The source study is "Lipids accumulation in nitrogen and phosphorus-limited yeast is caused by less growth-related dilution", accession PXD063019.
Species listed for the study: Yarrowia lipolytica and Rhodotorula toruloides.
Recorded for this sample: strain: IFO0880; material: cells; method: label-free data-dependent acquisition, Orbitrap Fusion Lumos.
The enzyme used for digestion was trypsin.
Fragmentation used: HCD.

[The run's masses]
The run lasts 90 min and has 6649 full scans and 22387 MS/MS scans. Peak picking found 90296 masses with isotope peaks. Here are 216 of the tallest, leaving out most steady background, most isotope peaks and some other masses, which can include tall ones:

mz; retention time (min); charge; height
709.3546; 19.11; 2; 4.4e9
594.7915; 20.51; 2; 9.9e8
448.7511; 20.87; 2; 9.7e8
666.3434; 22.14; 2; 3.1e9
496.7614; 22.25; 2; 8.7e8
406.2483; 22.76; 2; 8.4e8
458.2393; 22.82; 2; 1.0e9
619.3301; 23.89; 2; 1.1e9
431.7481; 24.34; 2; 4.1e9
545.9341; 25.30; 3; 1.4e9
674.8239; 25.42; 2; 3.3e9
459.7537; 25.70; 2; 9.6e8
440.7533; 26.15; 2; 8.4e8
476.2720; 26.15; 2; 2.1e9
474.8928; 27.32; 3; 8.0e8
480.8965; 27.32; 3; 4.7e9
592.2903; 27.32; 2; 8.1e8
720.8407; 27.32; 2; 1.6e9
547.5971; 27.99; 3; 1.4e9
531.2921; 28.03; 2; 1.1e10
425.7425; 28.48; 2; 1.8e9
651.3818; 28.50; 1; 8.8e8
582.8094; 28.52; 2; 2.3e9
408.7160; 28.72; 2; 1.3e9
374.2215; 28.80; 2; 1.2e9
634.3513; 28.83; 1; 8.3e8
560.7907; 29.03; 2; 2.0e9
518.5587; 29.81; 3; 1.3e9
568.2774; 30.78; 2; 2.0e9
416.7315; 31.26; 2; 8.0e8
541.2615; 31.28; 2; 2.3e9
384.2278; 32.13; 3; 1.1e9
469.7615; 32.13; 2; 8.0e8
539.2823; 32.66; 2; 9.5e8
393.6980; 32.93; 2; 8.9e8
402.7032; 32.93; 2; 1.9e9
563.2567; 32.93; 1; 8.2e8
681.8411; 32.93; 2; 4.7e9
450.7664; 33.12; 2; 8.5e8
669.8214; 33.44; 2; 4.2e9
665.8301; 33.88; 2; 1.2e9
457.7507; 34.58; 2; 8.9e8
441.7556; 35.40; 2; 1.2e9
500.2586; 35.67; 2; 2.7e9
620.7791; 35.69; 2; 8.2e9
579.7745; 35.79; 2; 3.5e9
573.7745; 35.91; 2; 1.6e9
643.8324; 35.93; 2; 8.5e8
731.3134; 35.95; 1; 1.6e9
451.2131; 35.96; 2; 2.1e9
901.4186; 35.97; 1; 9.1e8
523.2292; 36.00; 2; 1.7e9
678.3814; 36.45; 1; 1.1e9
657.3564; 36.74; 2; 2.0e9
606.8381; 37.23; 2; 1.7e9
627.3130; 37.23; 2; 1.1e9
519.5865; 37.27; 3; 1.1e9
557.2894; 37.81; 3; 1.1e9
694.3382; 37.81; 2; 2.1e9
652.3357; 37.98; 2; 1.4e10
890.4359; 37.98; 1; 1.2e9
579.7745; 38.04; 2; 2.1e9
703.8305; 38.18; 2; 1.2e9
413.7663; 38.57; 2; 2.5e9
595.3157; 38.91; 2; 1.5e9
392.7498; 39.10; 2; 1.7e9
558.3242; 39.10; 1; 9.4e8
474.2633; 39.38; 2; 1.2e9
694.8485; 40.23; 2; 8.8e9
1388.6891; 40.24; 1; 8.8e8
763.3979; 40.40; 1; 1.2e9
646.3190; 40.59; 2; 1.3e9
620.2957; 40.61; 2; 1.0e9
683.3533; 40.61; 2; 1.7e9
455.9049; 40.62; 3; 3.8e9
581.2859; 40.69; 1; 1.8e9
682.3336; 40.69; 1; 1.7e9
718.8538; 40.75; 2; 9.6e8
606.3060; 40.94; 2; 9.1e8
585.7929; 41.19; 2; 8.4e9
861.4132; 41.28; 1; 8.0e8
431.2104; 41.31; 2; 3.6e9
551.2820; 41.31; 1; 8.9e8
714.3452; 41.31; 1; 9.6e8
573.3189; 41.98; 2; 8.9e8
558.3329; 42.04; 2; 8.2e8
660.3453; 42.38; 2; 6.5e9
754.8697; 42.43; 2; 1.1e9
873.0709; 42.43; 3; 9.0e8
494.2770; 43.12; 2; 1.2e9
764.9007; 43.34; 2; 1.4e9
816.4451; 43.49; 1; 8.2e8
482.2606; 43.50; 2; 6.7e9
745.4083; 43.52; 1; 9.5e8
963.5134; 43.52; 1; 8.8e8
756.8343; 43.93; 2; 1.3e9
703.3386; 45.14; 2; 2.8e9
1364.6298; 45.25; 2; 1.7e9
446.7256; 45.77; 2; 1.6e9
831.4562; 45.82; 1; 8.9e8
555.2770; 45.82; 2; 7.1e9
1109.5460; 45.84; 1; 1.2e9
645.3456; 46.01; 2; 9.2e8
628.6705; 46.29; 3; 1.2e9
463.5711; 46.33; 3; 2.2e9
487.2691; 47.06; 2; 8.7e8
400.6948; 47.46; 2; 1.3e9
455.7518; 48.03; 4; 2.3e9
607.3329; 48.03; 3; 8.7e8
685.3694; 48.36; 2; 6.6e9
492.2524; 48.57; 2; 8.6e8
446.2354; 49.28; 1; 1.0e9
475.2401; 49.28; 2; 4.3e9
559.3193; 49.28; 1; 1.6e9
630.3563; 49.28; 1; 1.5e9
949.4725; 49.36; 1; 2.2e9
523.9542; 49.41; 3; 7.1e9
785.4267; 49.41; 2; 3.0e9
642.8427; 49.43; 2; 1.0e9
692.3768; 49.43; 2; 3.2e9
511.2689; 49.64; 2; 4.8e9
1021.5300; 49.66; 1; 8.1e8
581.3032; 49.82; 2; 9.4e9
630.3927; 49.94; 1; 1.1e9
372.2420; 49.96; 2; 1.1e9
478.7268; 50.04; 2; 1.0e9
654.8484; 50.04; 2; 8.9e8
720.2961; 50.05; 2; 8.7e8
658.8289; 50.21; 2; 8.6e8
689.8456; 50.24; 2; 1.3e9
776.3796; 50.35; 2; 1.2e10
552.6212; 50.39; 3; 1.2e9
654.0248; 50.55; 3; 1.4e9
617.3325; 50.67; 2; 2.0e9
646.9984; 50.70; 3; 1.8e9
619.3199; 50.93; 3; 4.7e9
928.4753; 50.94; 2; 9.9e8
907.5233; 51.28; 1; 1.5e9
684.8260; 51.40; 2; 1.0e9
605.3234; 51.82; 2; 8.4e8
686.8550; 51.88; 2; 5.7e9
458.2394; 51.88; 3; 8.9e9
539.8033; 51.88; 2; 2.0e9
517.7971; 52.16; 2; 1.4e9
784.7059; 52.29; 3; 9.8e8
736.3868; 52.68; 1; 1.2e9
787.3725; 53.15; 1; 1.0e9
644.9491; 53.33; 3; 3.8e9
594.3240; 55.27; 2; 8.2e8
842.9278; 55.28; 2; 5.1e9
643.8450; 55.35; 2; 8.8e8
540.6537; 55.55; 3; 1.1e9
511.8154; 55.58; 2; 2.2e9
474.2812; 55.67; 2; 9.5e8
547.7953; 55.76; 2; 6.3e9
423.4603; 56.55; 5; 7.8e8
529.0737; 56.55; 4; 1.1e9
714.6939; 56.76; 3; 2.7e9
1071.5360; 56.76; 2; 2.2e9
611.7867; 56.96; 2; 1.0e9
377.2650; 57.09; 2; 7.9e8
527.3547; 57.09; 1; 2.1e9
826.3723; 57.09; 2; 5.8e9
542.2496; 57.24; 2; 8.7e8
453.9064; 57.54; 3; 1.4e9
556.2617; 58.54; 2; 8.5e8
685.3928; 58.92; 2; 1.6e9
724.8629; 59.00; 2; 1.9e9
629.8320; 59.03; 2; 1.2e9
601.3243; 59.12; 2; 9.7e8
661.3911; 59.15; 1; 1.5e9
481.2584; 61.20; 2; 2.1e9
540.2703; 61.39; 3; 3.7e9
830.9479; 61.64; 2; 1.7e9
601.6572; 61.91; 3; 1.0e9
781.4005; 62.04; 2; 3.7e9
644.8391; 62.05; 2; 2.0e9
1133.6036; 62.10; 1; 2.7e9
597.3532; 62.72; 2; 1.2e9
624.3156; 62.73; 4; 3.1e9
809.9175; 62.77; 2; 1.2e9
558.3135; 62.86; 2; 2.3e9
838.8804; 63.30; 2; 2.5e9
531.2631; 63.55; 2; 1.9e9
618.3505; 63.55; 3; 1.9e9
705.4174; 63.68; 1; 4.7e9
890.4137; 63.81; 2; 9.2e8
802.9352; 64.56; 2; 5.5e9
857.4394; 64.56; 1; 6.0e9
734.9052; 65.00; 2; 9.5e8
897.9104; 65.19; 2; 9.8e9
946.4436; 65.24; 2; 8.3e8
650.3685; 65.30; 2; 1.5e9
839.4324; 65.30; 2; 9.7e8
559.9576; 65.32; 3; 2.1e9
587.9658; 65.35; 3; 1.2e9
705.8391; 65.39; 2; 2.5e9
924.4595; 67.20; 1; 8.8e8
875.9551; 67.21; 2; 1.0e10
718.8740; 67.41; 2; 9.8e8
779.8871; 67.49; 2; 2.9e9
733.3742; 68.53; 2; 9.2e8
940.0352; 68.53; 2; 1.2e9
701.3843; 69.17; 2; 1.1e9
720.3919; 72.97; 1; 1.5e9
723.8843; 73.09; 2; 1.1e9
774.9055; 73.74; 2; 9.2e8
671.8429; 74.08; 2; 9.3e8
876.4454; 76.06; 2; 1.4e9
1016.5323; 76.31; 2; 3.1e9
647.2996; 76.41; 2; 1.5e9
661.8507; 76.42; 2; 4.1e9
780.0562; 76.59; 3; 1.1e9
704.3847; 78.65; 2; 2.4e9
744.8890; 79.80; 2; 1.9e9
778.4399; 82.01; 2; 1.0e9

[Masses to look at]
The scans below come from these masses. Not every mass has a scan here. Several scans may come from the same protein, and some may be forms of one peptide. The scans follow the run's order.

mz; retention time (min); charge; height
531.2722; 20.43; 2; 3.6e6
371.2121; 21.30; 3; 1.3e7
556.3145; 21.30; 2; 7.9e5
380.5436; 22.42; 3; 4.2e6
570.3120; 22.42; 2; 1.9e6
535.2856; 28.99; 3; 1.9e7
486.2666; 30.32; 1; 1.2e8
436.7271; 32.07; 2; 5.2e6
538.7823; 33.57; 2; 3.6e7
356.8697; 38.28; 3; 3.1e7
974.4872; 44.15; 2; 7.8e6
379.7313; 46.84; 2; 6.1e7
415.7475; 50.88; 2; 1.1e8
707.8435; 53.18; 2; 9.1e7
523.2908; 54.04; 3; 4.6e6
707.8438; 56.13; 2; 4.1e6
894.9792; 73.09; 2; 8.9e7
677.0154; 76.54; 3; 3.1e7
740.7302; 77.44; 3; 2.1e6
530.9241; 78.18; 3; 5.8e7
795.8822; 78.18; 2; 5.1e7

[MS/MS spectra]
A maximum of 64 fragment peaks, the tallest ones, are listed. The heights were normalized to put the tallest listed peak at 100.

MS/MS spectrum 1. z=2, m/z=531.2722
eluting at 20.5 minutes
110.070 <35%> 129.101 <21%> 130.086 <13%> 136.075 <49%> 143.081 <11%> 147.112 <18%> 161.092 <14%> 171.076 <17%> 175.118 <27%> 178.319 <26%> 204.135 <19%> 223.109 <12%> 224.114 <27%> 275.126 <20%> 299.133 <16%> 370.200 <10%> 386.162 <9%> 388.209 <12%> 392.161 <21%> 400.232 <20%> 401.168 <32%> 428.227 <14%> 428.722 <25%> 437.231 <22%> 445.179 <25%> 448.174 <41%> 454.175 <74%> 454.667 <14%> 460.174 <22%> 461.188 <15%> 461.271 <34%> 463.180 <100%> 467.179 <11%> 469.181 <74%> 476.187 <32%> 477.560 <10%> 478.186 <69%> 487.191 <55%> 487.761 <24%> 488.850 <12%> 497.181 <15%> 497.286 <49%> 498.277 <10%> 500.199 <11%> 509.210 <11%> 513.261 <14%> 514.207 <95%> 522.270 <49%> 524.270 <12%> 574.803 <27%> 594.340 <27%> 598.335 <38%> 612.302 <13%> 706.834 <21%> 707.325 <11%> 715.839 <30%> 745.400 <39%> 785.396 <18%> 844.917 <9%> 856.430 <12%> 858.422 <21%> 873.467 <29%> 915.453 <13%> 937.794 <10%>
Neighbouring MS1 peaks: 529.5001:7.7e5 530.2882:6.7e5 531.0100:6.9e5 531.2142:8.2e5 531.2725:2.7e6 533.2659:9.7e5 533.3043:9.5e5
Interpreted peaks:
y1 +K	147.112
y2 +G	204.135
y5 +GSL	461.271
y6 +H	598.335
y7 +F	745.400
y8 +Q	873.467
y8++	437.231
y9++ +T	487.761
b8	858.422
y1-H2O	129.101
y1-NH3	130.086
y8-NH3	856.430
y8-H2O++	428.227
y8-NH3++	428.722
b2-H2O	171.076
b3-H2O	299.133
a2	161.092
p-H2O++	522.270
imm H	110.070
Best candidate: STQFHGSLGK, probability 0.95

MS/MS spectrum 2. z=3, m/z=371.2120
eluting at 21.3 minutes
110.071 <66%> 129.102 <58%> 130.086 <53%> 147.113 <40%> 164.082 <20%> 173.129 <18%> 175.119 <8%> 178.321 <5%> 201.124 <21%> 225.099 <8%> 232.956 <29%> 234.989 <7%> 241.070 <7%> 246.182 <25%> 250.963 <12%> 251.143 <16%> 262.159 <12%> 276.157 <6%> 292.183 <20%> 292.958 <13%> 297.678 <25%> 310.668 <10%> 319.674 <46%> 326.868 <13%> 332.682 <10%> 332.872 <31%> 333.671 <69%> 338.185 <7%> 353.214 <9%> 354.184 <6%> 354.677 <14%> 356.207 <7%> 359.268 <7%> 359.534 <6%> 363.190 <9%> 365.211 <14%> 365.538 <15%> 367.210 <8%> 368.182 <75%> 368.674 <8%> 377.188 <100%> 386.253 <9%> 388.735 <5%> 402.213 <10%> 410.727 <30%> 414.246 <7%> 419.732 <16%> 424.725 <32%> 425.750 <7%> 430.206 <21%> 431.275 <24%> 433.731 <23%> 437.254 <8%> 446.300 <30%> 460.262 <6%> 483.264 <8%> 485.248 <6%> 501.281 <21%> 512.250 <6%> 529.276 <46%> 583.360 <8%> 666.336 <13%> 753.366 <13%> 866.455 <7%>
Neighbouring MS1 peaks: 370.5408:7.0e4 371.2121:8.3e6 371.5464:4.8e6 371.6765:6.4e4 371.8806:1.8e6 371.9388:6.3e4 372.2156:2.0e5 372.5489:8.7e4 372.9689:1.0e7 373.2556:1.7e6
Interpreted peaks:
y1 +K	147.113
y2 +V	246.182
y3 +L	359.268
y4 +S	446.300
y5 +H	583.360
y5++	292.183
y9+++	332.872
b4	430.206
b5 +V	529.276
b6 +H	666.336
b6++	333.671
b7 +S	753.366
b7++	377.188
b8 +L	866.455
b8++	433.731
b9++ +V	483.264
y1-H2O	129.102
y1-NH3	130.086
b5-NH3	512.250
b7-H2O++	368.182
b7-NH3++	368.674
b8-H2O++	424.725
a4	402.213
a5	501.281
p-H2O+++	365.211
p-NH3+++	365.538
int TV-CO	173.129
int TV	201.124
int HS	225.099
int TVH	338.185
int GRTV	414.246
int VHSL	437.254
imm H	110.071
Best candidate: N(deam)GRTVHSLVK, probability 0.90

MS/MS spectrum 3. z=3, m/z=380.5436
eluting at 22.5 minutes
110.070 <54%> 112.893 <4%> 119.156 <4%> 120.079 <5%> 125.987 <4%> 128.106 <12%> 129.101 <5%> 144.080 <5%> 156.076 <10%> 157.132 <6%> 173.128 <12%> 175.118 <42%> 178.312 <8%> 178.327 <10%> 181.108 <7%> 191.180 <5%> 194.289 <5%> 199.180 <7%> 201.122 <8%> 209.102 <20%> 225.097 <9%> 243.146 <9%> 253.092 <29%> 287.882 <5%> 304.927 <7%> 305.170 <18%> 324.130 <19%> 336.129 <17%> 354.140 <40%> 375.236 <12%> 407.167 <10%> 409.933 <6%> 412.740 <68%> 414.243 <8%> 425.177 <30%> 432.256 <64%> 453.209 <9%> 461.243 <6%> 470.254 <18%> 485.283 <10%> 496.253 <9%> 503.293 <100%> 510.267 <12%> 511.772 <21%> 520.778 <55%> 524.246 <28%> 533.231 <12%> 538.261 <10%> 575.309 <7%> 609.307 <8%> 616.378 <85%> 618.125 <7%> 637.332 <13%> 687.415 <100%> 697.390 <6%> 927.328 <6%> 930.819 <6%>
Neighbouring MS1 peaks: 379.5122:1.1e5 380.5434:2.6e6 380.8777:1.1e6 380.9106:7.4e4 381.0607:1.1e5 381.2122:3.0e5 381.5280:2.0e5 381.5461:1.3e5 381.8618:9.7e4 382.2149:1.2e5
Interpreted peaks:
y1 +R	175.118
y3 +TV	375.236
y4 +G	432.256
y5 +A	503.293
y6 +I	616.378
y7 +A	687.415
y8++ +H	412.740
y9++ +N(deam)	470.254
y10++ +T	520.778
b2 +VT	201.122
b4 +N(deam)H	453.209
b5 +A	524.246
b6 +I	637.332
y4-H2O	414.243
y5-H2O	485.283
y5-H2O++	243.146
y9-H2O++	461.243
y10-H2O++	511.772
a2	173.128
a5	496.253
int HA-CO	181.108
int HA	209.102
int N(deam)H-CO	225.097
int N(deam)H	253.092
int N(deam)HA	324.130
int TN(deam)H-H2O	336.129
int TN(deam)H	354.140
int TN(deam)HA	425.177
imm H	110.070
Best candidate: VTN(deam)HAIAGTVR, probability 0.99

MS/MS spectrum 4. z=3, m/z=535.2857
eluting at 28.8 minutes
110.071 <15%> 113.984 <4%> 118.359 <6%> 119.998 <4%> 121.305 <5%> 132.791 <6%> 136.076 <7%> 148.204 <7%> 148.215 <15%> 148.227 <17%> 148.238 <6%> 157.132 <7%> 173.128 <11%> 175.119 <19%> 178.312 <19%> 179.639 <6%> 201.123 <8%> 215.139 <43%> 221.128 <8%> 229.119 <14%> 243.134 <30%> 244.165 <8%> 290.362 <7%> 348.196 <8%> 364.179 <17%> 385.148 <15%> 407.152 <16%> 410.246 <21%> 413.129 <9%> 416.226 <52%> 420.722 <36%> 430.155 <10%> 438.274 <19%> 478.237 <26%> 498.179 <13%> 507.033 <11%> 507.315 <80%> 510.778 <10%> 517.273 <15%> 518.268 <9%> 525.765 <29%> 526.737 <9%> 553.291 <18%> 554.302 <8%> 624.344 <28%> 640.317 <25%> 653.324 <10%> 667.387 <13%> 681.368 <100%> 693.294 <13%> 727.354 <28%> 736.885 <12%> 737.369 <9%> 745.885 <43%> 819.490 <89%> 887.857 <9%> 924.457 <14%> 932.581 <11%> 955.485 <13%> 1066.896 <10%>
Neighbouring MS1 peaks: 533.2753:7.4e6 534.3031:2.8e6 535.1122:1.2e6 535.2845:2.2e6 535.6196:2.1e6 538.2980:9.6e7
Interpreted peaks:
y2 +PK	244.165
y4 +PP	438.274
y7 +PQR	819.490
y7++	410.246
y8 +L	932.581
y11++ +GEE	624.344
y12++ +N	681.368
y13++ +E	745.885
b2 +LE	243.134
y13-H2O++	736.885
y13-NH3++	737.369
a2	215.139
int ENGE	430.155
Best candidate: LENGEELPQRPPPK, probability 0.99

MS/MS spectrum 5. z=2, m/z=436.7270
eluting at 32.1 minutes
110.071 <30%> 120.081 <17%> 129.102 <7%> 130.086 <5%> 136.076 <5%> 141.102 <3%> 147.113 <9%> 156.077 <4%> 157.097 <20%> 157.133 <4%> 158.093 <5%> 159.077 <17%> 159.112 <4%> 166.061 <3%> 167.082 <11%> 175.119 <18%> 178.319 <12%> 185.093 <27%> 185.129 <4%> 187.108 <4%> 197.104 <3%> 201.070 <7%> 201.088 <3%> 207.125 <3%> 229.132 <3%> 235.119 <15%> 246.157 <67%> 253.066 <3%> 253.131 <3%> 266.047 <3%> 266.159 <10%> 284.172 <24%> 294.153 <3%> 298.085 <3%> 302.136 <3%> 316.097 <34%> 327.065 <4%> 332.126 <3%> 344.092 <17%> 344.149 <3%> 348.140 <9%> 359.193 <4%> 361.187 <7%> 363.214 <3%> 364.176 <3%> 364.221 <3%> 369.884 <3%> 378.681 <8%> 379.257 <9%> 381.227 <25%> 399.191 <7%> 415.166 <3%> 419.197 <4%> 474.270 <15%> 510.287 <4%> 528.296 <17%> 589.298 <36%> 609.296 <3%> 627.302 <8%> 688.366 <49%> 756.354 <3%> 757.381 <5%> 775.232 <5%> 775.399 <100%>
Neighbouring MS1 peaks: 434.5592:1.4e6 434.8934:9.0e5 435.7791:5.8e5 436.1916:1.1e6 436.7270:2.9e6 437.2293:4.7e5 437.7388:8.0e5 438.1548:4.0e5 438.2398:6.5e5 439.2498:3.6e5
Interpreted peaks:
y1 +R	175.119
y2 +A	246.157
y3 +D	361.187
y4 +L	474.270
y5 +D	589.298
y6 +V	688.366
y7 +S	775.399
b2 +PS	185.093
b4 +VD	399.191
b6 +LD	627.302
y1-NH3	158.093
y2-NH3	229.132
y7-H2O	757.381
b2-H2O	167.082
b6-H2O	609.296
a2	157.097
int SV-CO	159.112
int SV	187.108
int SVD	302.136
int DLD	344.149
Best candidate: PSVDLDAR, probability 0.99

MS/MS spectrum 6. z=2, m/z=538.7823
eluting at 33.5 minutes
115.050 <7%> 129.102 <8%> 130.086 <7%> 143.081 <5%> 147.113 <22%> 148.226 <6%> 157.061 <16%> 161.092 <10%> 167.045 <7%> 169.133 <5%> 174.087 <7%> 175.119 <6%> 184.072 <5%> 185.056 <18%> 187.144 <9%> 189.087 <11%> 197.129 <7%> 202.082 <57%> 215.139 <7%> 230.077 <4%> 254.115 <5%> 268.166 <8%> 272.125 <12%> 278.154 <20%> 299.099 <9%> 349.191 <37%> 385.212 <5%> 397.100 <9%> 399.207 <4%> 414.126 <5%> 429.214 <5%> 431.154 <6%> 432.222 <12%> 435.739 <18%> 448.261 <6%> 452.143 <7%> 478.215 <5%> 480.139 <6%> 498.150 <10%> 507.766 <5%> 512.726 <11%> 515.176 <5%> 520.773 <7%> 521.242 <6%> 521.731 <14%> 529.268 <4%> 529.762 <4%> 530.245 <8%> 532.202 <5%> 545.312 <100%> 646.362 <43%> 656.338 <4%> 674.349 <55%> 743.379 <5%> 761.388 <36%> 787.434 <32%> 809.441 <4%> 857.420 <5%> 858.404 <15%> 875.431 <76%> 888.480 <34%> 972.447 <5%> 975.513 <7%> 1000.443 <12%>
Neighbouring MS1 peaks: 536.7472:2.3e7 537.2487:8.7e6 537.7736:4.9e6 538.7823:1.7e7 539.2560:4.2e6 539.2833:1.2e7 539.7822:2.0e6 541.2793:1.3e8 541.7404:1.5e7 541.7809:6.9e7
Interpreted peaks:
y1 +R	175.119
y3 +QE	432.222
y4 +L	545.312
y5 +E	674.349
y6 +L	787.434
y7 +T	888.480
y8 +S	975.513
b2 +TS	189.087
y5-H2O	656.338
y7-H2O++	435.739
b3-H2O	272.125
b4-H2O	385.212
a2	161.092
Best candidate: TSTLELQER, probability 0.99

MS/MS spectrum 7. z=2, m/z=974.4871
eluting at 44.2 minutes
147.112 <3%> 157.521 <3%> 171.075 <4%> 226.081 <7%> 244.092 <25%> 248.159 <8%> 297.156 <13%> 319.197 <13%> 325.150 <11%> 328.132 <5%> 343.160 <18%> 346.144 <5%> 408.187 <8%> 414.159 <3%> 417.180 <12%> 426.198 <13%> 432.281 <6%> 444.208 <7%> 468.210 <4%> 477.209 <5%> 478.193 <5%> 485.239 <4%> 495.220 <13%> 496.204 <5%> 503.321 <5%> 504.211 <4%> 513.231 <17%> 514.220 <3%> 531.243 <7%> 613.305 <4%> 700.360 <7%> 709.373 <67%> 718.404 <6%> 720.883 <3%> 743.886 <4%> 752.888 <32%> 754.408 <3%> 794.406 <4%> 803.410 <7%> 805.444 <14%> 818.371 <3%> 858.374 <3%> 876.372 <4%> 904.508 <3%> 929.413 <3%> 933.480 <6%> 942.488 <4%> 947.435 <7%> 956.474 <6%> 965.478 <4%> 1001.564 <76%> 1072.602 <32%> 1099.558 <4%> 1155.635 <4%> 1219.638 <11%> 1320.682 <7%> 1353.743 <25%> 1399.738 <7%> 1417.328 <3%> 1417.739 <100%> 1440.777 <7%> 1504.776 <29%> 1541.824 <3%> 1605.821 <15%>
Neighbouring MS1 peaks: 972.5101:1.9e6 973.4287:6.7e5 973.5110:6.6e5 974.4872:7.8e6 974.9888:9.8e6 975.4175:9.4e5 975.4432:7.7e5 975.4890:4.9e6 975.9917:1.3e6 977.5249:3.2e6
Interpreted peaks:
y1 +K	147.112
y2 +T	248.159
y3 +A	319.197
y4 +L	432.281
y5 +A	503.321
y7 +SQ	718.404
y8 +S	805.444
y9 +V	904.508
y10 +P	1001.564
y11 +A	1072.602
y12 +M(ox)	1219.638
y13 +T	1320.682
y14 +P	1417.739
y14++	709.373
y15 +S	1504.776
y15++	752.888
y16 +T	1605.821
y16++	803.410
b2 +EN	244.092
b3 +V	343.160
b4 +T	444.208
b5 +S	531.243
b8 +PTM(ox)	876.372
y12-CH4SO	1155.635
y14-CH4SO	1353.743
y14-H2O	1399.738
y14-H2O++	700.360
y15-CH4SO	1440.777
y15-CH4SO++	720.883
y15-H2O++	743.886
y16-CH4SO	1541.824
y16-H2O++	794.406
b2-H2O	226.081
b3-H2O	325.150
b4-H2O	426.198
b5-H2O	513.231
b5-NH3	514.220
b8-H2O	858.374
b9-H2O	929.413
p-CH4SO++	942.488
p-H2O++	965.478
int PTM(ox)-H2O	328.132
int PTM(ox)	346.144
int PTM(ox)A	417.180
int PTM(ox)APV	613.305
Best candidate: ENVTSPTM(ox)APVSSQALATK, probability 0.99

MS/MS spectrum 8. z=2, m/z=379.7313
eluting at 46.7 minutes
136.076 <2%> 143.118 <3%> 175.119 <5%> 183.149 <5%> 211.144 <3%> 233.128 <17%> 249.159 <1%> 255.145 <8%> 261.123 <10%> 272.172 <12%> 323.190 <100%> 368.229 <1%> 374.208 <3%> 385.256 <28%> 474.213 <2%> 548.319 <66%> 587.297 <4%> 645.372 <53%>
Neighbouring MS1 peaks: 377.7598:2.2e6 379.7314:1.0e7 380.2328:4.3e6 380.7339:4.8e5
Interpreted peaks: nothing assigned
Best candidate: unknown

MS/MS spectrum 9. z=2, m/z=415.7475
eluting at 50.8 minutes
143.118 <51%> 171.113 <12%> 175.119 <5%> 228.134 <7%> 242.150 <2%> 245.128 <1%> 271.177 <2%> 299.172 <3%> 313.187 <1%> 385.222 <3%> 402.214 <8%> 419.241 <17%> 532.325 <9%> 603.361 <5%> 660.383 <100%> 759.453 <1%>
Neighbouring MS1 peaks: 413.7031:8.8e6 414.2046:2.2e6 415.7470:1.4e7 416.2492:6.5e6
Interpreted peaks:
y1 +R	175.119
y3 +PF	419.241
y4 +L	532.325
y5 +A	603.361
y6 +G	660.383
y7 +V	759.453
b2 +AV	171.113
b3 +G	228.134
b4 +A	299.172
y3-NH3	402.214
a2	143.118
a4	271.177
int GAL	242.150
int PF	245.128
Best candidate: AVGALPFR, probability 0.99

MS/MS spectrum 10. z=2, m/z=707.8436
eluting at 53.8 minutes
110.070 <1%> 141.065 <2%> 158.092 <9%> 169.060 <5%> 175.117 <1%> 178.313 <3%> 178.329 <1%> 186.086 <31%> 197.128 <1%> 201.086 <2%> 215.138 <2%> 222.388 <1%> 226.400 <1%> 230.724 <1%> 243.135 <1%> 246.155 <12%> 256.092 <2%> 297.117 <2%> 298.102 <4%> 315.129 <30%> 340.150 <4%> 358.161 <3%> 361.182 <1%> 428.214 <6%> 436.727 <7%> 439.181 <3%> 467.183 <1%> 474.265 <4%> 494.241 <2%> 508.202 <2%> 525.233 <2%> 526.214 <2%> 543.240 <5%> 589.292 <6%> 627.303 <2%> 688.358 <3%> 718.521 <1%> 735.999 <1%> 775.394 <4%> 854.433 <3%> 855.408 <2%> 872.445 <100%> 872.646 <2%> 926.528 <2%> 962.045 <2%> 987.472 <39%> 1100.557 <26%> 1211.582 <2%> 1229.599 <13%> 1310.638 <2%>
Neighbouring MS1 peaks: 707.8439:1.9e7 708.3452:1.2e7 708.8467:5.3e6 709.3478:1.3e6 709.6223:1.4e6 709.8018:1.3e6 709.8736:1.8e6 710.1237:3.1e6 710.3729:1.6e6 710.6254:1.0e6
Relative to scan 5, this peptide measures about 542.23 Da heavier. The peaks in common include scan 5's y1, y2, y3, y4, y5, y6 and y7.
Interpreted peaks:
y1 +R	175.117
y2 +A	246.155
y3 +D	361.182
y4 +L	474.265
y5 +D	589.292
y6 +V	688.358
y7 +S	775.394
y8 +P	872.445
y8++	436.727
y9 +D	987.472
y9++	494.241
y10 +L	1100.557
y11 +E	1229.599
b2 +NA	186.086
b3 +E	315.129
b4 +L	428.214
b5 +D	543.240
y8-H2O	854.433
y11-H2O	1211.582
b2-NH3	169.060
b3-H2O	297.117
b3-NH3	298.102
b5-H2O	525.233
b5-NH3	526.214
a2	158.092
int AE	201.086
int EL-CO	215.138
int EL	243.135
int ELD-H2O	340.150
int ELD	358.161
Best candidate: NAELDPSVDLDAR, probability 0.99

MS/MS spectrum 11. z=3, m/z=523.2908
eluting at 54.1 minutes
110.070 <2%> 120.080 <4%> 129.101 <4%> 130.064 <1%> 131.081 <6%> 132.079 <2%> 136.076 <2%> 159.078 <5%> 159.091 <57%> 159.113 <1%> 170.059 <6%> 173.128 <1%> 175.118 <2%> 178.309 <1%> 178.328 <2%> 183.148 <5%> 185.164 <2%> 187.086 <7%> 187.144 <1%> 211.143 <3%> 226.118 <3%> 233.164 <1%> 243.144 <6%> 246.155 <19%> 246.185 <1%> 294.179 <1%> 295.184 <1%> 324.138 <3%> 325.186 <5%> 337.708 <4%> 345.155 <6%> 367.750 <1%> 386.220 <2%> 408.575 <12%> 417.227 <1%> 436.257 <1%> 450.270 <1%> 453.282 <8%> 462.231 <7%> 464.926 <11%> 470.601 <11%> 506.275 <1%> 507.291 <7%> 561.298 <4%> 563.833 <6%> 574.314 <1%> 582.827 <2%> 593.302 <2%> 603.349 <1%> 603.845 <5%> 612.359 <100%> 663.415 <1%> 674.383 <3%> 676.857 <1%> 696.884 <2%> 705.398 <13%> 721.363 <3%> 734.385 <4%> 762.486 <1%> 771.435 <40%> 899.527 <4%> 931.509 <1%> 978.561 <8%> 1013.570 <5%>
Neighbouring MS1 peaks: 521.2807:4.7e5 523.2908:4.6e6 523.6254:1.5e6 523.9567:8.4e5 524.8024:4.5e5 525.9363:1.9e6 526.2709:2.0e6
Interpreted peaks:
y1 +R	175.118
y2 +A	246.155
y4 +TD	462.231
y5 +V	561.298
y6 +I	674.383
y7 +P	771.435
y7++	386.220
y8 +K	899.527
y8++	450.270
y9 +N	1013.570
y9++	507.291
y10++ +L	563.833
y11++ +P	612.359
y11+++	408.575
y12++ +W	705.398
y12+++	470.601
b2 +SA	159.078
b3 +W	345.155
y11-H2O++	603.349
y11-NH3++	603.845
y12-NH3++	696.884
a2	131.081
int PL-CO	183.148
int PL	211.143
int NK	243.144
int PLN	325.186
int PLNK	453.282
int PLNKPI	663.415
imm W	159.091
Best candidate: SAWPLNKPIVTDAR, probability 0.99

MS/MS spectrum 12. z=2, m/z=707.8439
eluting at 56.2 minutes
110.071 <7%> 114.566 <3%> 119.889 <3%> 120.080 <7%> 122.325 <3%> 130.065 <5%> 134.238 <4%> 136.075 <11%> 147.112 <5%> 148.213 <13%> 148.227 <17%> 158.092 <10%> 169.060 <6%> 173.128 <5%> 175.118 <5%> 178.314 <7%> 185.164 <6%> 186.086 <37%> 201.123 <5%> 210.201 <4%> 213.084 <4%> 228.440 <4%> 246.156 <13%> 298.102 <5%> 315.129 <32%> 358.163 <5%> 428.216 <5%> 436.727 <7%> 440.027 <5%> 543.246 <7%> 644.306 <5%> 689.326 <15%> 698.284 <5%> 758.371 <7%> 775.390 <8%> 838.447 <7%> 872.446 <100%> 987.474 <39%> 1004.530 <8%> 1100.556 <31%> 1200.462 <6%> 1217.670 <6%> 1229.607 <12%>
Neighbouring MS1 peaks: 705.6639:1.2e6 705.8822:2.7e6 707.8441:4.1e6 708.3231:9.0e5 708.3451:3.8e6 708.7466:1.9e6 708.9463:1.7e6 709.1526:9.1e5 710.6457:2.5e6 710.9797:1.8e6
The same precursor as scan 10, but 2 min later. Recurring here: scan 10's y1, y2, y7, y8, y8++, y9, y10 and y11.
Interpreted peaks:
y1 +R	175.118
y2 +A	246.156
y7	775.390
y8 +P	872.446
y8++	436.727
y9 +D	987.474
y10 +L	1100.556
y11 +E	1229.607
b2 +NA	186.086
b3 +E	315.129
b4 +L	428.216
b5 +D	543.246
y7-NH3	758.371
b2-NH3	169.060
b3-NH3	298.102
a2	158.092
int DP	213.084
int ELD	358.163
Best candidate: NAELDPSVDLDAR, probability 0.99

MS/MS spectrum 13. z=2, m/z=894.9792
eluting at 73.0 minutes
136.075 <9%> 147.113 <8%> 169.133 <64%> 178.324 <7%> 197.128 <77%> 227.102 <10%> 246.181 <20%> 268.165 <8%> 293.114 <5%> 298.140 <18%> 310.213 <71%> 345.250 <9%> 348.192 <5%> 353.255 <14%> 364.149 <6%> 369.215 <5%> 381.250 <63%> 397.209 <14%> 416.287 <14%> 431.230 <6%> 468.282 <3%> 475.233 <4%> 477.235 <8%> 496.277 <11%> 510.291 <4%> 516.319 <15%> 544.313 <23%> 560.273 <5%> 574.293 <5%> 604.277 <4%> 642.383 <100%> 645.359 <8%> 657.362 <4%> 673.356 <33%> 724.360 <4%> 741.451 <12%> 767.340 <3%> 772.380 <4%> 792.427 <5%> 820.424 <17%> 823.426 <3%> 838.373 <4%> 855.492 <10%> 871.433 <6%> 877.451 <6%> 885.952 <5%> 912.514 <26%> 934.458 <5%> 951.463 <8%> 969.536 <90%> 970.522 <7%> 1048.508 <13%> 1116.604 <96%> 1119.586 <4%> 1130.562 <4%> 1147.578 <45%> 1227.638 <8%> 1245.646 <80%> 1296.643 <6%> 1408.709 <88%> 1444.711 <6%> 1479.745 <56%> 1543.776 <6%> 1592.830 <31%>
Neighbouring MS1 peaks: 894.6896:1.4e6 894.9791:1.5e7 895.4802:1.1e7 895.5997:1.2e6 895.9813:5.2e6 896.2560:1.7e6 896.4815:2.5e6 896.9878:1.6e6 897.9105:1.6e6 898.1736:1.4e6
Interpreted peaks:
y1 +K	147.113
y2 +V	246.181
y3 +V	345.250
y4 +A	416.287
y6 +PE	642.383
y7 +V	741.451
y8 +N	855.492
y9 +G	912.514
y10 +G	969.536
y11 +F	1116.604
y12 +E	1245.646
y13 +Y	1408.709
y14 +A	1479.745
y15 +L	1592.830
b2 +PV	197.128
b3 +L	310.213
b4 +A	381.250
b5 +Y	544.313
b6 +E	673.356
b7 +F	820.424
b8 +G	877.451
b9 +G	934.458
b10 +N	1048.508
b11 +V	1147.578
b14 +PEA	1444.711
b15 +V	1543.776
y12-H2O	1227.638
b11-NH3	1130.562
a2	169.133
a4	353.255
a5	516.319
a6	645.359
a7	792.427
a11	1119.586
int PE	227.102
int YE	293.114
int PEA	298.140
int LAY	348.192
int AYE	364.149
int VPEA	397.209
int LAYE	477.235
int PEAVV	496.277
imm Y	136.075
Best candidate: PVLAYEFGGNVPEAVVK, probability 0.99

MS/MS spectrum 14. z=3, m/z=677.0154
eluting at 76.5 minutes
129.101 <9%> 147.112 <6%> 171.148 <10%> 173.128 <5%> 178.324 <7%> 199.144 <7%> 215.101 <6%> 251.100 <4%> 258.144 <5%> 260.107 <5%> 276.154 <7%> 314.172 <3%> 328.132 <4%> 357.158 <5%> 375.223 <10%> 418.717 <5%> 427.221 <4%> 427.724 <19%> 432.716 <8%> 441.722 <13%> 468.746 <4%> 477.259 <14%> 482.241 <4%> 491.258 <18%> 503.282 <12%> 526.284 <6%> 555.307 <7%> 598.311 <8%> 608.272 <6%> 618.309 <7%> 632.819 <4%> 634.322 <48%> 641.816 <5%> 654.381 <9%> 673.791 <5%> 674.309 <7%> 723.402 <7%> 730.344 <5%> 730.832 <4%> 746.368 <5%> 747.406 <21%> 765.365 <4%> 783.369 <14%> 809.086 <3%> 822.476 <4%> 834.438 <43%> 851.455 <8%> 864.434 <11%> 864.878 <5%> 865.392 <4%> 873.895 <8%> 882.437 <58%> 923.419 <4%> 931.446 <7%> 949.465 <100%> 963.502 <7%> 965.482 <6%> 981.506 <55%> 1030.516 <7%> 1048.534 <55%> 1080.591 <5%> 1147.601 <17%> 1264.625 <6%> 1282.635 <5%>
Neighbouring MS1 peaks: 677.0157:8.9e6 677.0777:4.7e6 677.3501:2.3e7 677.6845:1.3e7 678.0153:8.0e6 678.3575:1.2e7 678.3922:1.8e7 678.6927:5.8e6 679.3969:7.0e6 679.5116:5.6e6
Interpreted peaks:
y1 +K	147.112
y2 +E	276.154
y3 +V	375.223
y4 +Q	503.282
y5 +M	634.322
y6 +L	747.406
y7 +S	834.438
y8 +D	949.465
y9 +V	1048.534
y10 +V	1147.601
y15++	851.455
y16++ +C(nem)	965.482
b2 +VC(nem)	328.132
b6	783.369
b7 +V	882.437
b7++	441.722
b8 +V	981.506
b8++	491.258
b11 +VDS	1282.635
b11++	641.816
y1-H2O	129.101
y2-H2O	258.144
y8-H2O	931.446
y9-H2O	1030.516
b6-H2O	765.365
b7-H2O	864.434
b7-H2O++	432.716
b8-H2O	963.502
b11-H2O	1264.625
b11-H2O++	632.819
int VV-CO	171.148
int VV	199.144
int VD	215.101
int MQ	260.107
int VVD	314.172
int C(nem)K	357.158
int PETV	427.221
int PETVV	526.284
Best candidate: VC(nem)KPETVVVDSLMQVEK, probability 0.99

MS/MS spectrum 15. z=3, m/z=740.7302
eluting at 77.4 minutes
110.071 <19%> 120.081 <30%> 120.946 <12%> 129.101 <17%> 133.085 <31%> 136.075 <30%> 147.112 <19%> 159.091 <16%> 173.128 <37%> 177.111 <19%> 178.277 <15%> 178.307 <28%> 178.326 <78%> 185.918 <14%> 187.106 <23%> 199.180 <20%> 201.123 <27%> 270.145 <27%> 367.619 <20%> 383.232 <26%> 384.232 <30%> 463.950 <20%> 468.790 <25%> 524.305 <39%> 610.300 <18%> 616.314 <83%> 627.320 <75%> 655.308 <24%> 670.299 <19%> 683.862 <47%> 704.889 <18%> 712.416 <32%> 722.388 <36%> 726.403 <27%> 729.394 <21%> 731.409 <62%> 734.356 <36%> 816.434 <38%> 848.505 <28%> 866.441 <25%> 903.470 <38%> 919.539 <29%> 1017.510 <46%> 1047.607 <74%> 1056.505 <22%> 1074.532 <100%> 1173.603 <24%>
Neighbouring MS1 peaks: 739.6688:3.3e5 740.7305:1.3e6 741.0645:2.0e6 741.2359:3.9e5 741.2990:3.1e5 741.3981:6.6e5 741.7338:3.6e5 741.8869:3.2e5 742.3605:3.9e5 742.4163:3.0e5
Interpreted peaks:
y1 +K	147.112
y5	616.314
y6 +L	729.394
y7 +S	816.434
y8 +S	903.470
y9 +N	1017.510
y10 +G	1074.532
y11 +V	1173.603
b2 +SL	201.123
b8	848.505
b9 +A	919.539
b10 +Q	1047.607
b10++	524.305
y10-H2O	1056.505
a2	173.128
imm H	110.071
imm W	159.091
Best candidate: SLGIQHVLAQVGNSSLPEGWK, probability 0.99

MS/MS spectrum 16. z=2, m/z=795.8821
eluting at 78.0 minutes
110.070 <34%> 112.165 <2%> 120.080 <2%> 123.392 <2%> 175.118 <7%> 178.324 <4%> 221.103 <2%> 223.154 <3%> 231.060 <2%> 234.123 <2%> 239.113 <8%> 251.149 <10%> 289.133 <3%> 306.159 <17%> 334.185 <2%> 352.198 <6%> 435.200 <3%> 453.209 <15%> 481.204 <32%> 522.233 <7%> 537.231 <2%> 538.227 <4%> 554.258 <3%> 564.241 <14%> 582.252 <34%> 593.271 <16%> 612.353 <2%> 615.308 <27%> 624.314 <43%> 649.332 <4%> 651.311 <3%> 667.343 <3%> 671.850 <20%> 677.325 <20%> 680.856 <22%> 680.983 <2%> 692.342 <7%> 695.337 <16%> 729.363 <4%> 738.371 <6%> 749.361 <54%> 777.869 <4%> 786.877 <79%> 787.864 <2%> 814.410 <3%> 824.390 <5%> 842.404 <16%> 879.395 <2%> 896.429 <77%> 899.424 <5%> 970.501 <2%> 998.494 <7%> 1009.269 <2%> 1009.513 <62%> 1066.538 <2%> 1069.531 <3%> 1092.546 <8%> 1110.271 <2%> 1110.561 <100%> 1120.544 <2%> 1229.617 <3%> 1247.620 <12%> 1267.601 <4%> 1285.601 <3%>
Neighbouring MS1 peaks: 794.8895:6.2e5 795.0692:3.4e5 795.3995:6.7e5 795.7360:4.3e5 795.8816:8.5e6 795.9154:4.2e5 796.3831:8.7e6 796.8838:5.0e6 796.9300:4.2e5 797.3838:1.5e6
Interpreted peaks:
y1 +R	175.118
y2 +M	306.159
y3 +E	435.200
y4 +S	522.233
y5 +A	593.271
y6 +V	692.342
y7 +G	749.361
y8 +F	896.429
y9 +L	1009.513
y10 +T	1110.561
y11 +H	1247.620
y11++	624.314
y12++ +L	680.856
y13++ +D	738.371
b2 +DD	231.060
b4 +LH	481.204
b5 +T	582.252
b6 +L	695.337
b7 +F	842.404
b8 +G	899.424
b9 +V	998.494
b10 +A	1069.531
b12 +SE	1285.601
y2-NH3	289.133
y8-NH3	879.395
y10-H2O	1092.546
y11-H2O	1229.617
y11-H2O++	615.308
y12-H2O++	671.850
y13-H2O++	729.363
b5-H2O	564.241
b6-H2O	677.325
b7-H2O	824.390
b12-H2O	1267.601
a4	453.209
a5	554.258
a6	667.343
a7	814.410
a9	970.501
p-H2O++	786.877
int HT-H2O	221.103
int LH-CO	223.154
int HT	239.113
int LH	251.149
int LHT-H2O	334.185
int LHT	352.198
imm H	110.070
imm F	120.080
Best candidate: DDLHTLFGVASEMR, probability 0.99

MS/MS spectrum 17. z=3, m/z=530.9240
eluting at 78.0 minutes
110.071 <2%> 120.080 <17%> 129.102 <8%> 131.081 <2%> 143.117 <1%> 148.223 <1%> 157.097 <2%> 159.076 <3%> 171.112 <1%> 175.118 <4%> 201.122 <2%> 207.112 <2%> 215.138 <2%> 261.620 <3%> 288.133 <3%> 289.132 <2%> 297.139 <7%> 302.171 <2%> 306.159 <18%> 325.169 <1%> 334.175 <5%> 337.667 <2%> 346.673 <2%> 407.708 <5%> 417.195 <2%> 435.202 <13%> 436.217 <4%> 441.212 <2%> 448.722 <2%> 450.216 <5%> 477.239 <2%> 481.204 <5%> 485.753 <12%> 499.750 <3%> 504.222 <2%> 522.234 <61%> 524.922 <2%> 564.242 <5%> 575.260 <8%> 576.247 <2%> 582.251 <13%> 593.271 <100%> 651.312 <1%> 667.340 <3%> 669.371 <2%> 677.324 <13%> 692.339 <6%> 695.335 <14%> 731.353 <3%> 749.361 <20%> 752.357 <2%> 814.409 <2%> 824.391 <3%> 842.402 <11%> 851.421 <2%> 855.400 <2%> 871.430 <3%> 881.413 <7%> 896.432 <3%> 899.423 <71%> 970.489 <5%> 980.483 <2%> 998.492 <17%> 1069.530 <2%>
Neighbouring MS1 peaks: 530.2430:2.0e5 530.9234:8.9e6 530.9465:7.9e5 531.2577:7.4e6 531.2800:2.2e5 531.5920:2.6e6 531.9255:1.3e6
The same neutral mass as scan 16, in a different charge state and at about the same time. Shared peaks include that scan's y1, y2, y3, y4, y5, y6, y7 and y8.
Interpreted peaks:
y1 +R	175.118
y2 +M	306.159
y3 +E	435.202
y4 +S	522.234
y4++	261.620
y5 +A	593.271
y5++	297.139
y6 +V	692.339
y6++	346.673
y7 +G	749.361
y8 +F	896.432
y8++	448.722
b4	481.204
b5 +T	582.251
b6 +L	695.335
b7 +F	842.402
b8 +G	899.423
b8++	450.216
b9 +V	998.492
b9++	499.750
b10 +A	1069.530
y2-NH3	289.132
y3-H2O	417.195
y4-H2O	504.222
y5-H2O	575.260
y5-NH3	576.247
y5-H2O++	288.133
y6-H2O++	337.667
y7-H2O	731.353
b5-H2O	564.242
b6-H2O	677.324
b7-H2O	824.391
b8-H2O	881.413
b8-H2O++	441.212
b9-H2O	980.483
a6	667.340
a7	814.409
a8	871.430
p-H2O+++	524.922
int GV-CO	129.102
int AS-CO	131.081
int VA-CO	143.117
int GV	157.097
int AS	159.076
int VA	171.112
int TL	215.138
imm H	110.071
imm F	120.080
Best candidate: DDLHTLFGVASEMR, probability 0.99

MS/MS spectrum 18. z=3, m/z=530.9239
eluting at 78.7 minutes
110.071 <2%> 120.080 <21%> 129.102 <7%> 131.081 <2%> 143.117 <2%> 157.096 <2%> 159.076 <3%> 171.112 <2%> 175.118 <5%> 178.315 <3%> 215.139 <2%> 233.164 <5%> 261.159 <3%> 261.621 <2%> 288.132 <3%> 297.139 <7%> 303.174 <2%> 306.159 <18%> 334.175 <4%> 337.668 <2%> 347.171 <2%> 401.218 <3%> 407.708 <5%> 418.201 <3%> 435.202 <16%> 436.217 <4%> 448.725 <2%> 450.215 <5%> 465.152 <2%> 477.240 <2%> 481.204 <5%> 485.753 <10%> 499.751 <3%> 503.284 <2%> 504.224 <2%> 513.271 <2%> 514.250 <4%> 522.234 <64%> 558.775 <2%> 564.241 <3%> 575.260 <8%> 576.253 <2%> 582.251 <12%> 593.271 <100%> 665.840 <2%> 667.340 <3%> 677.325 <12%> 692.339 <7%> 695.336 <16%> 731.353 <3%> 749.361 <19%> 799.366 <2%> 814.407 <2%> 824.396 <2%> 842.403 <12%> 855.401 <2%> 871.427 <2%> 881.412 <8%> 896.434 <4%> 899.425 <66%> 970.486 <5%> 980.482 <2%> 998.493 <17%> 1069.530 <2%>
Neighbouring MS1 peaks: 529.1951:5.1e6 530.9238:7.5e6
Same neutral mass as scan 16, in a different charge state. Recurring here: that scan's y1, y2, y3, y4, y5, y6, y7 and y8.
Interpreted peaks:
y1 +R	175.118
y2 +M	306.159
y3 +E	435.202
y4 +S	522.234
y4++	261.621
y5 +A	593.271
y5++	297.139
y6 +V	692.339
y7 +G	749.361
y8 +F	896.434
b4	481.204
b5 +T	582.251
b6 +L	695.336
b7 +F	842.403
b8 +G	899.425
b8++	450.215
b9 +V	998.493
b9++	499.751
b10 +A	1069.530
y4-H2O	504.224
y5-H2O	575.260
y5-H2O++	288.132
y6-H2O++	337.668
y7-H2O	731.353
b5-H2O	564.241
b6-H2O	677.325
b7-H2O	824.396
b8-H2O	881.412
b9-H2O	980.482
a6	667.340
a7	814.407
a8	871.427
int GV-CO	129.102
int AS-CO	131.081
int VA-CO	143.117
int GV	157.096
int AS	159.076
int VA	171.112
int TL	215.139
int LF-CO	233.164
int LF	261.159
imm H	110.071
imm F	120.080
Best candidate: DDLHTLFGVASEMR, probability 0.99

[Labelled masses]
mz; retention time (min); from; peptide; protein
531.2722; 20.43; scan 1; STQFHGSLGK; Pol II transcription elongation factor (A0A2T0A8N5)
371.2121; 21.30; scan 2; N(deam)GRTVHSLVK; Ammonium-dependent carbamoyl phosphate synthetase (A0A2T0A411)
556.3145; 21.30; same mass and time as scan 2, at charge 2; N(deam)GRTVHSLVK; Ammonium-dependent carbamoyl phosphate synthetase (A0A2T0A411)
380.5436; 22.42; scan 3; VTN(deam)HAIAGTVR; ADC synthase (A0A0K3CFQ4)
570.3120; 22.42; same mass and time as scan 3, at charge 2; VTN(deam)HAIAGTVR; ADC synthase (A0A0K3CFQ4)
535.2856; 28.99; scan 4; LENGEELPQRPPPK; Uncharacterized protein (A0A0K3C7L4)
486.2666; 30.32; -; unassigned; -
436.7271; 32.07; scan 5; PSVDLDAR; Ammonium-dependent carbamoyl phosphate synthetase (A0A2T0A411)
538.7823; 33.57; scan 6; TSTLELQER; Pol II transcription elongation factor (A0A2T0A8N5)
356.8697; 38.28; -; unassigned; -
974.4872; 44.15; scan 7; ENVTSPTM(ox)APVSSQALATK; Ammonium-dependent carbamoyl phosphate synthetase (A0A2T0A411)
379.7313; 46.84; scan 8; unassigned; -
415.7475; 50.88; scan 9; AVGALPFR; Ammonium-dependent carbamoyl phosphate synthetase (A0A2T0A411)
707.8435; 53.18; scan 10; NAELDPSVDLDAR; Ammonium-dependent carbamoyl phosphate synthetase (A0A2T0A411)
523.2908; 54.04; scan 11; SAWPLNKPIVTDAR; Ammonium-dependent carbamoyl phosphate synthetase (A0A2T0A411)
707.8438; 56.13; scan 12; NAELDPSVDLDAR; Ammonium-dependent carbamoyl phosphate synthetase (A0A2T0A411)
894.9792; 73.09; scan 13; PVLAYEFGGNVPEAVVK; Uncharacterized protein (A0A0K3C7L4)
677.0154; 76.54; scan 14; VC(nem)KPETVVVDSLMQVEK; ADC synthase (A0A0K3CFQ4)
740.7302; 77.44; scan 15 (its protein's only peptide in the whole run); SLGIQHVLAQVGNSSLPEGWK; UDP-N-acetylglucosamine transferase subunit ALG13 (A0A0K3CC72) (rests on one peptide)
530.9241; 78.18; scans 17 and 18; DDLHTLFGVASEMR; Ammonium-dependent carbamoyl phosphate synthetase (A0A2T0A411)
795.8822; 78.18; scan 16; DDLHTLFGVASEMR; Ammonium-dependent carbamoyl phosphate synthetase (A0A2T0A411)

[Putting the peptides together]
- Scans 1 and 6: 2 peptides of Pol II transcription elongation factor (AAT19DRAFT_14716, A0A2T0A8N5). These scans cover residues 200-209 and 1176-1184 of its 1414 residues.
- Scans 2, 5, 7, 9, 10, 11, 12, 16, 17 and 18: 7 peptides of Ammonium-dependent carbamoyl phosphate synthetase (AAT19DRAFT_16681, A0A2T0A411). These scans cover residues 1622-1635, 1719-1726, 1874-1892, 1961-1974, 2109-2118 and 2214-2226 of its 2253 residues.
- Scans 3 and 14: 2 peptides of ADC synthase (FGENESH: predicted gene_7.14, A0A0K3CFQ4). These scans cover residues 330-340 and 379-395 of its 531 residues.
- Scans 4 and 13: 2 peptides of Uncharacterized protein (FGENESH: predicted gene_3.21, A0A0K3C7L4). These scans cover residues 289-302 and 340-356 of its 433 residues.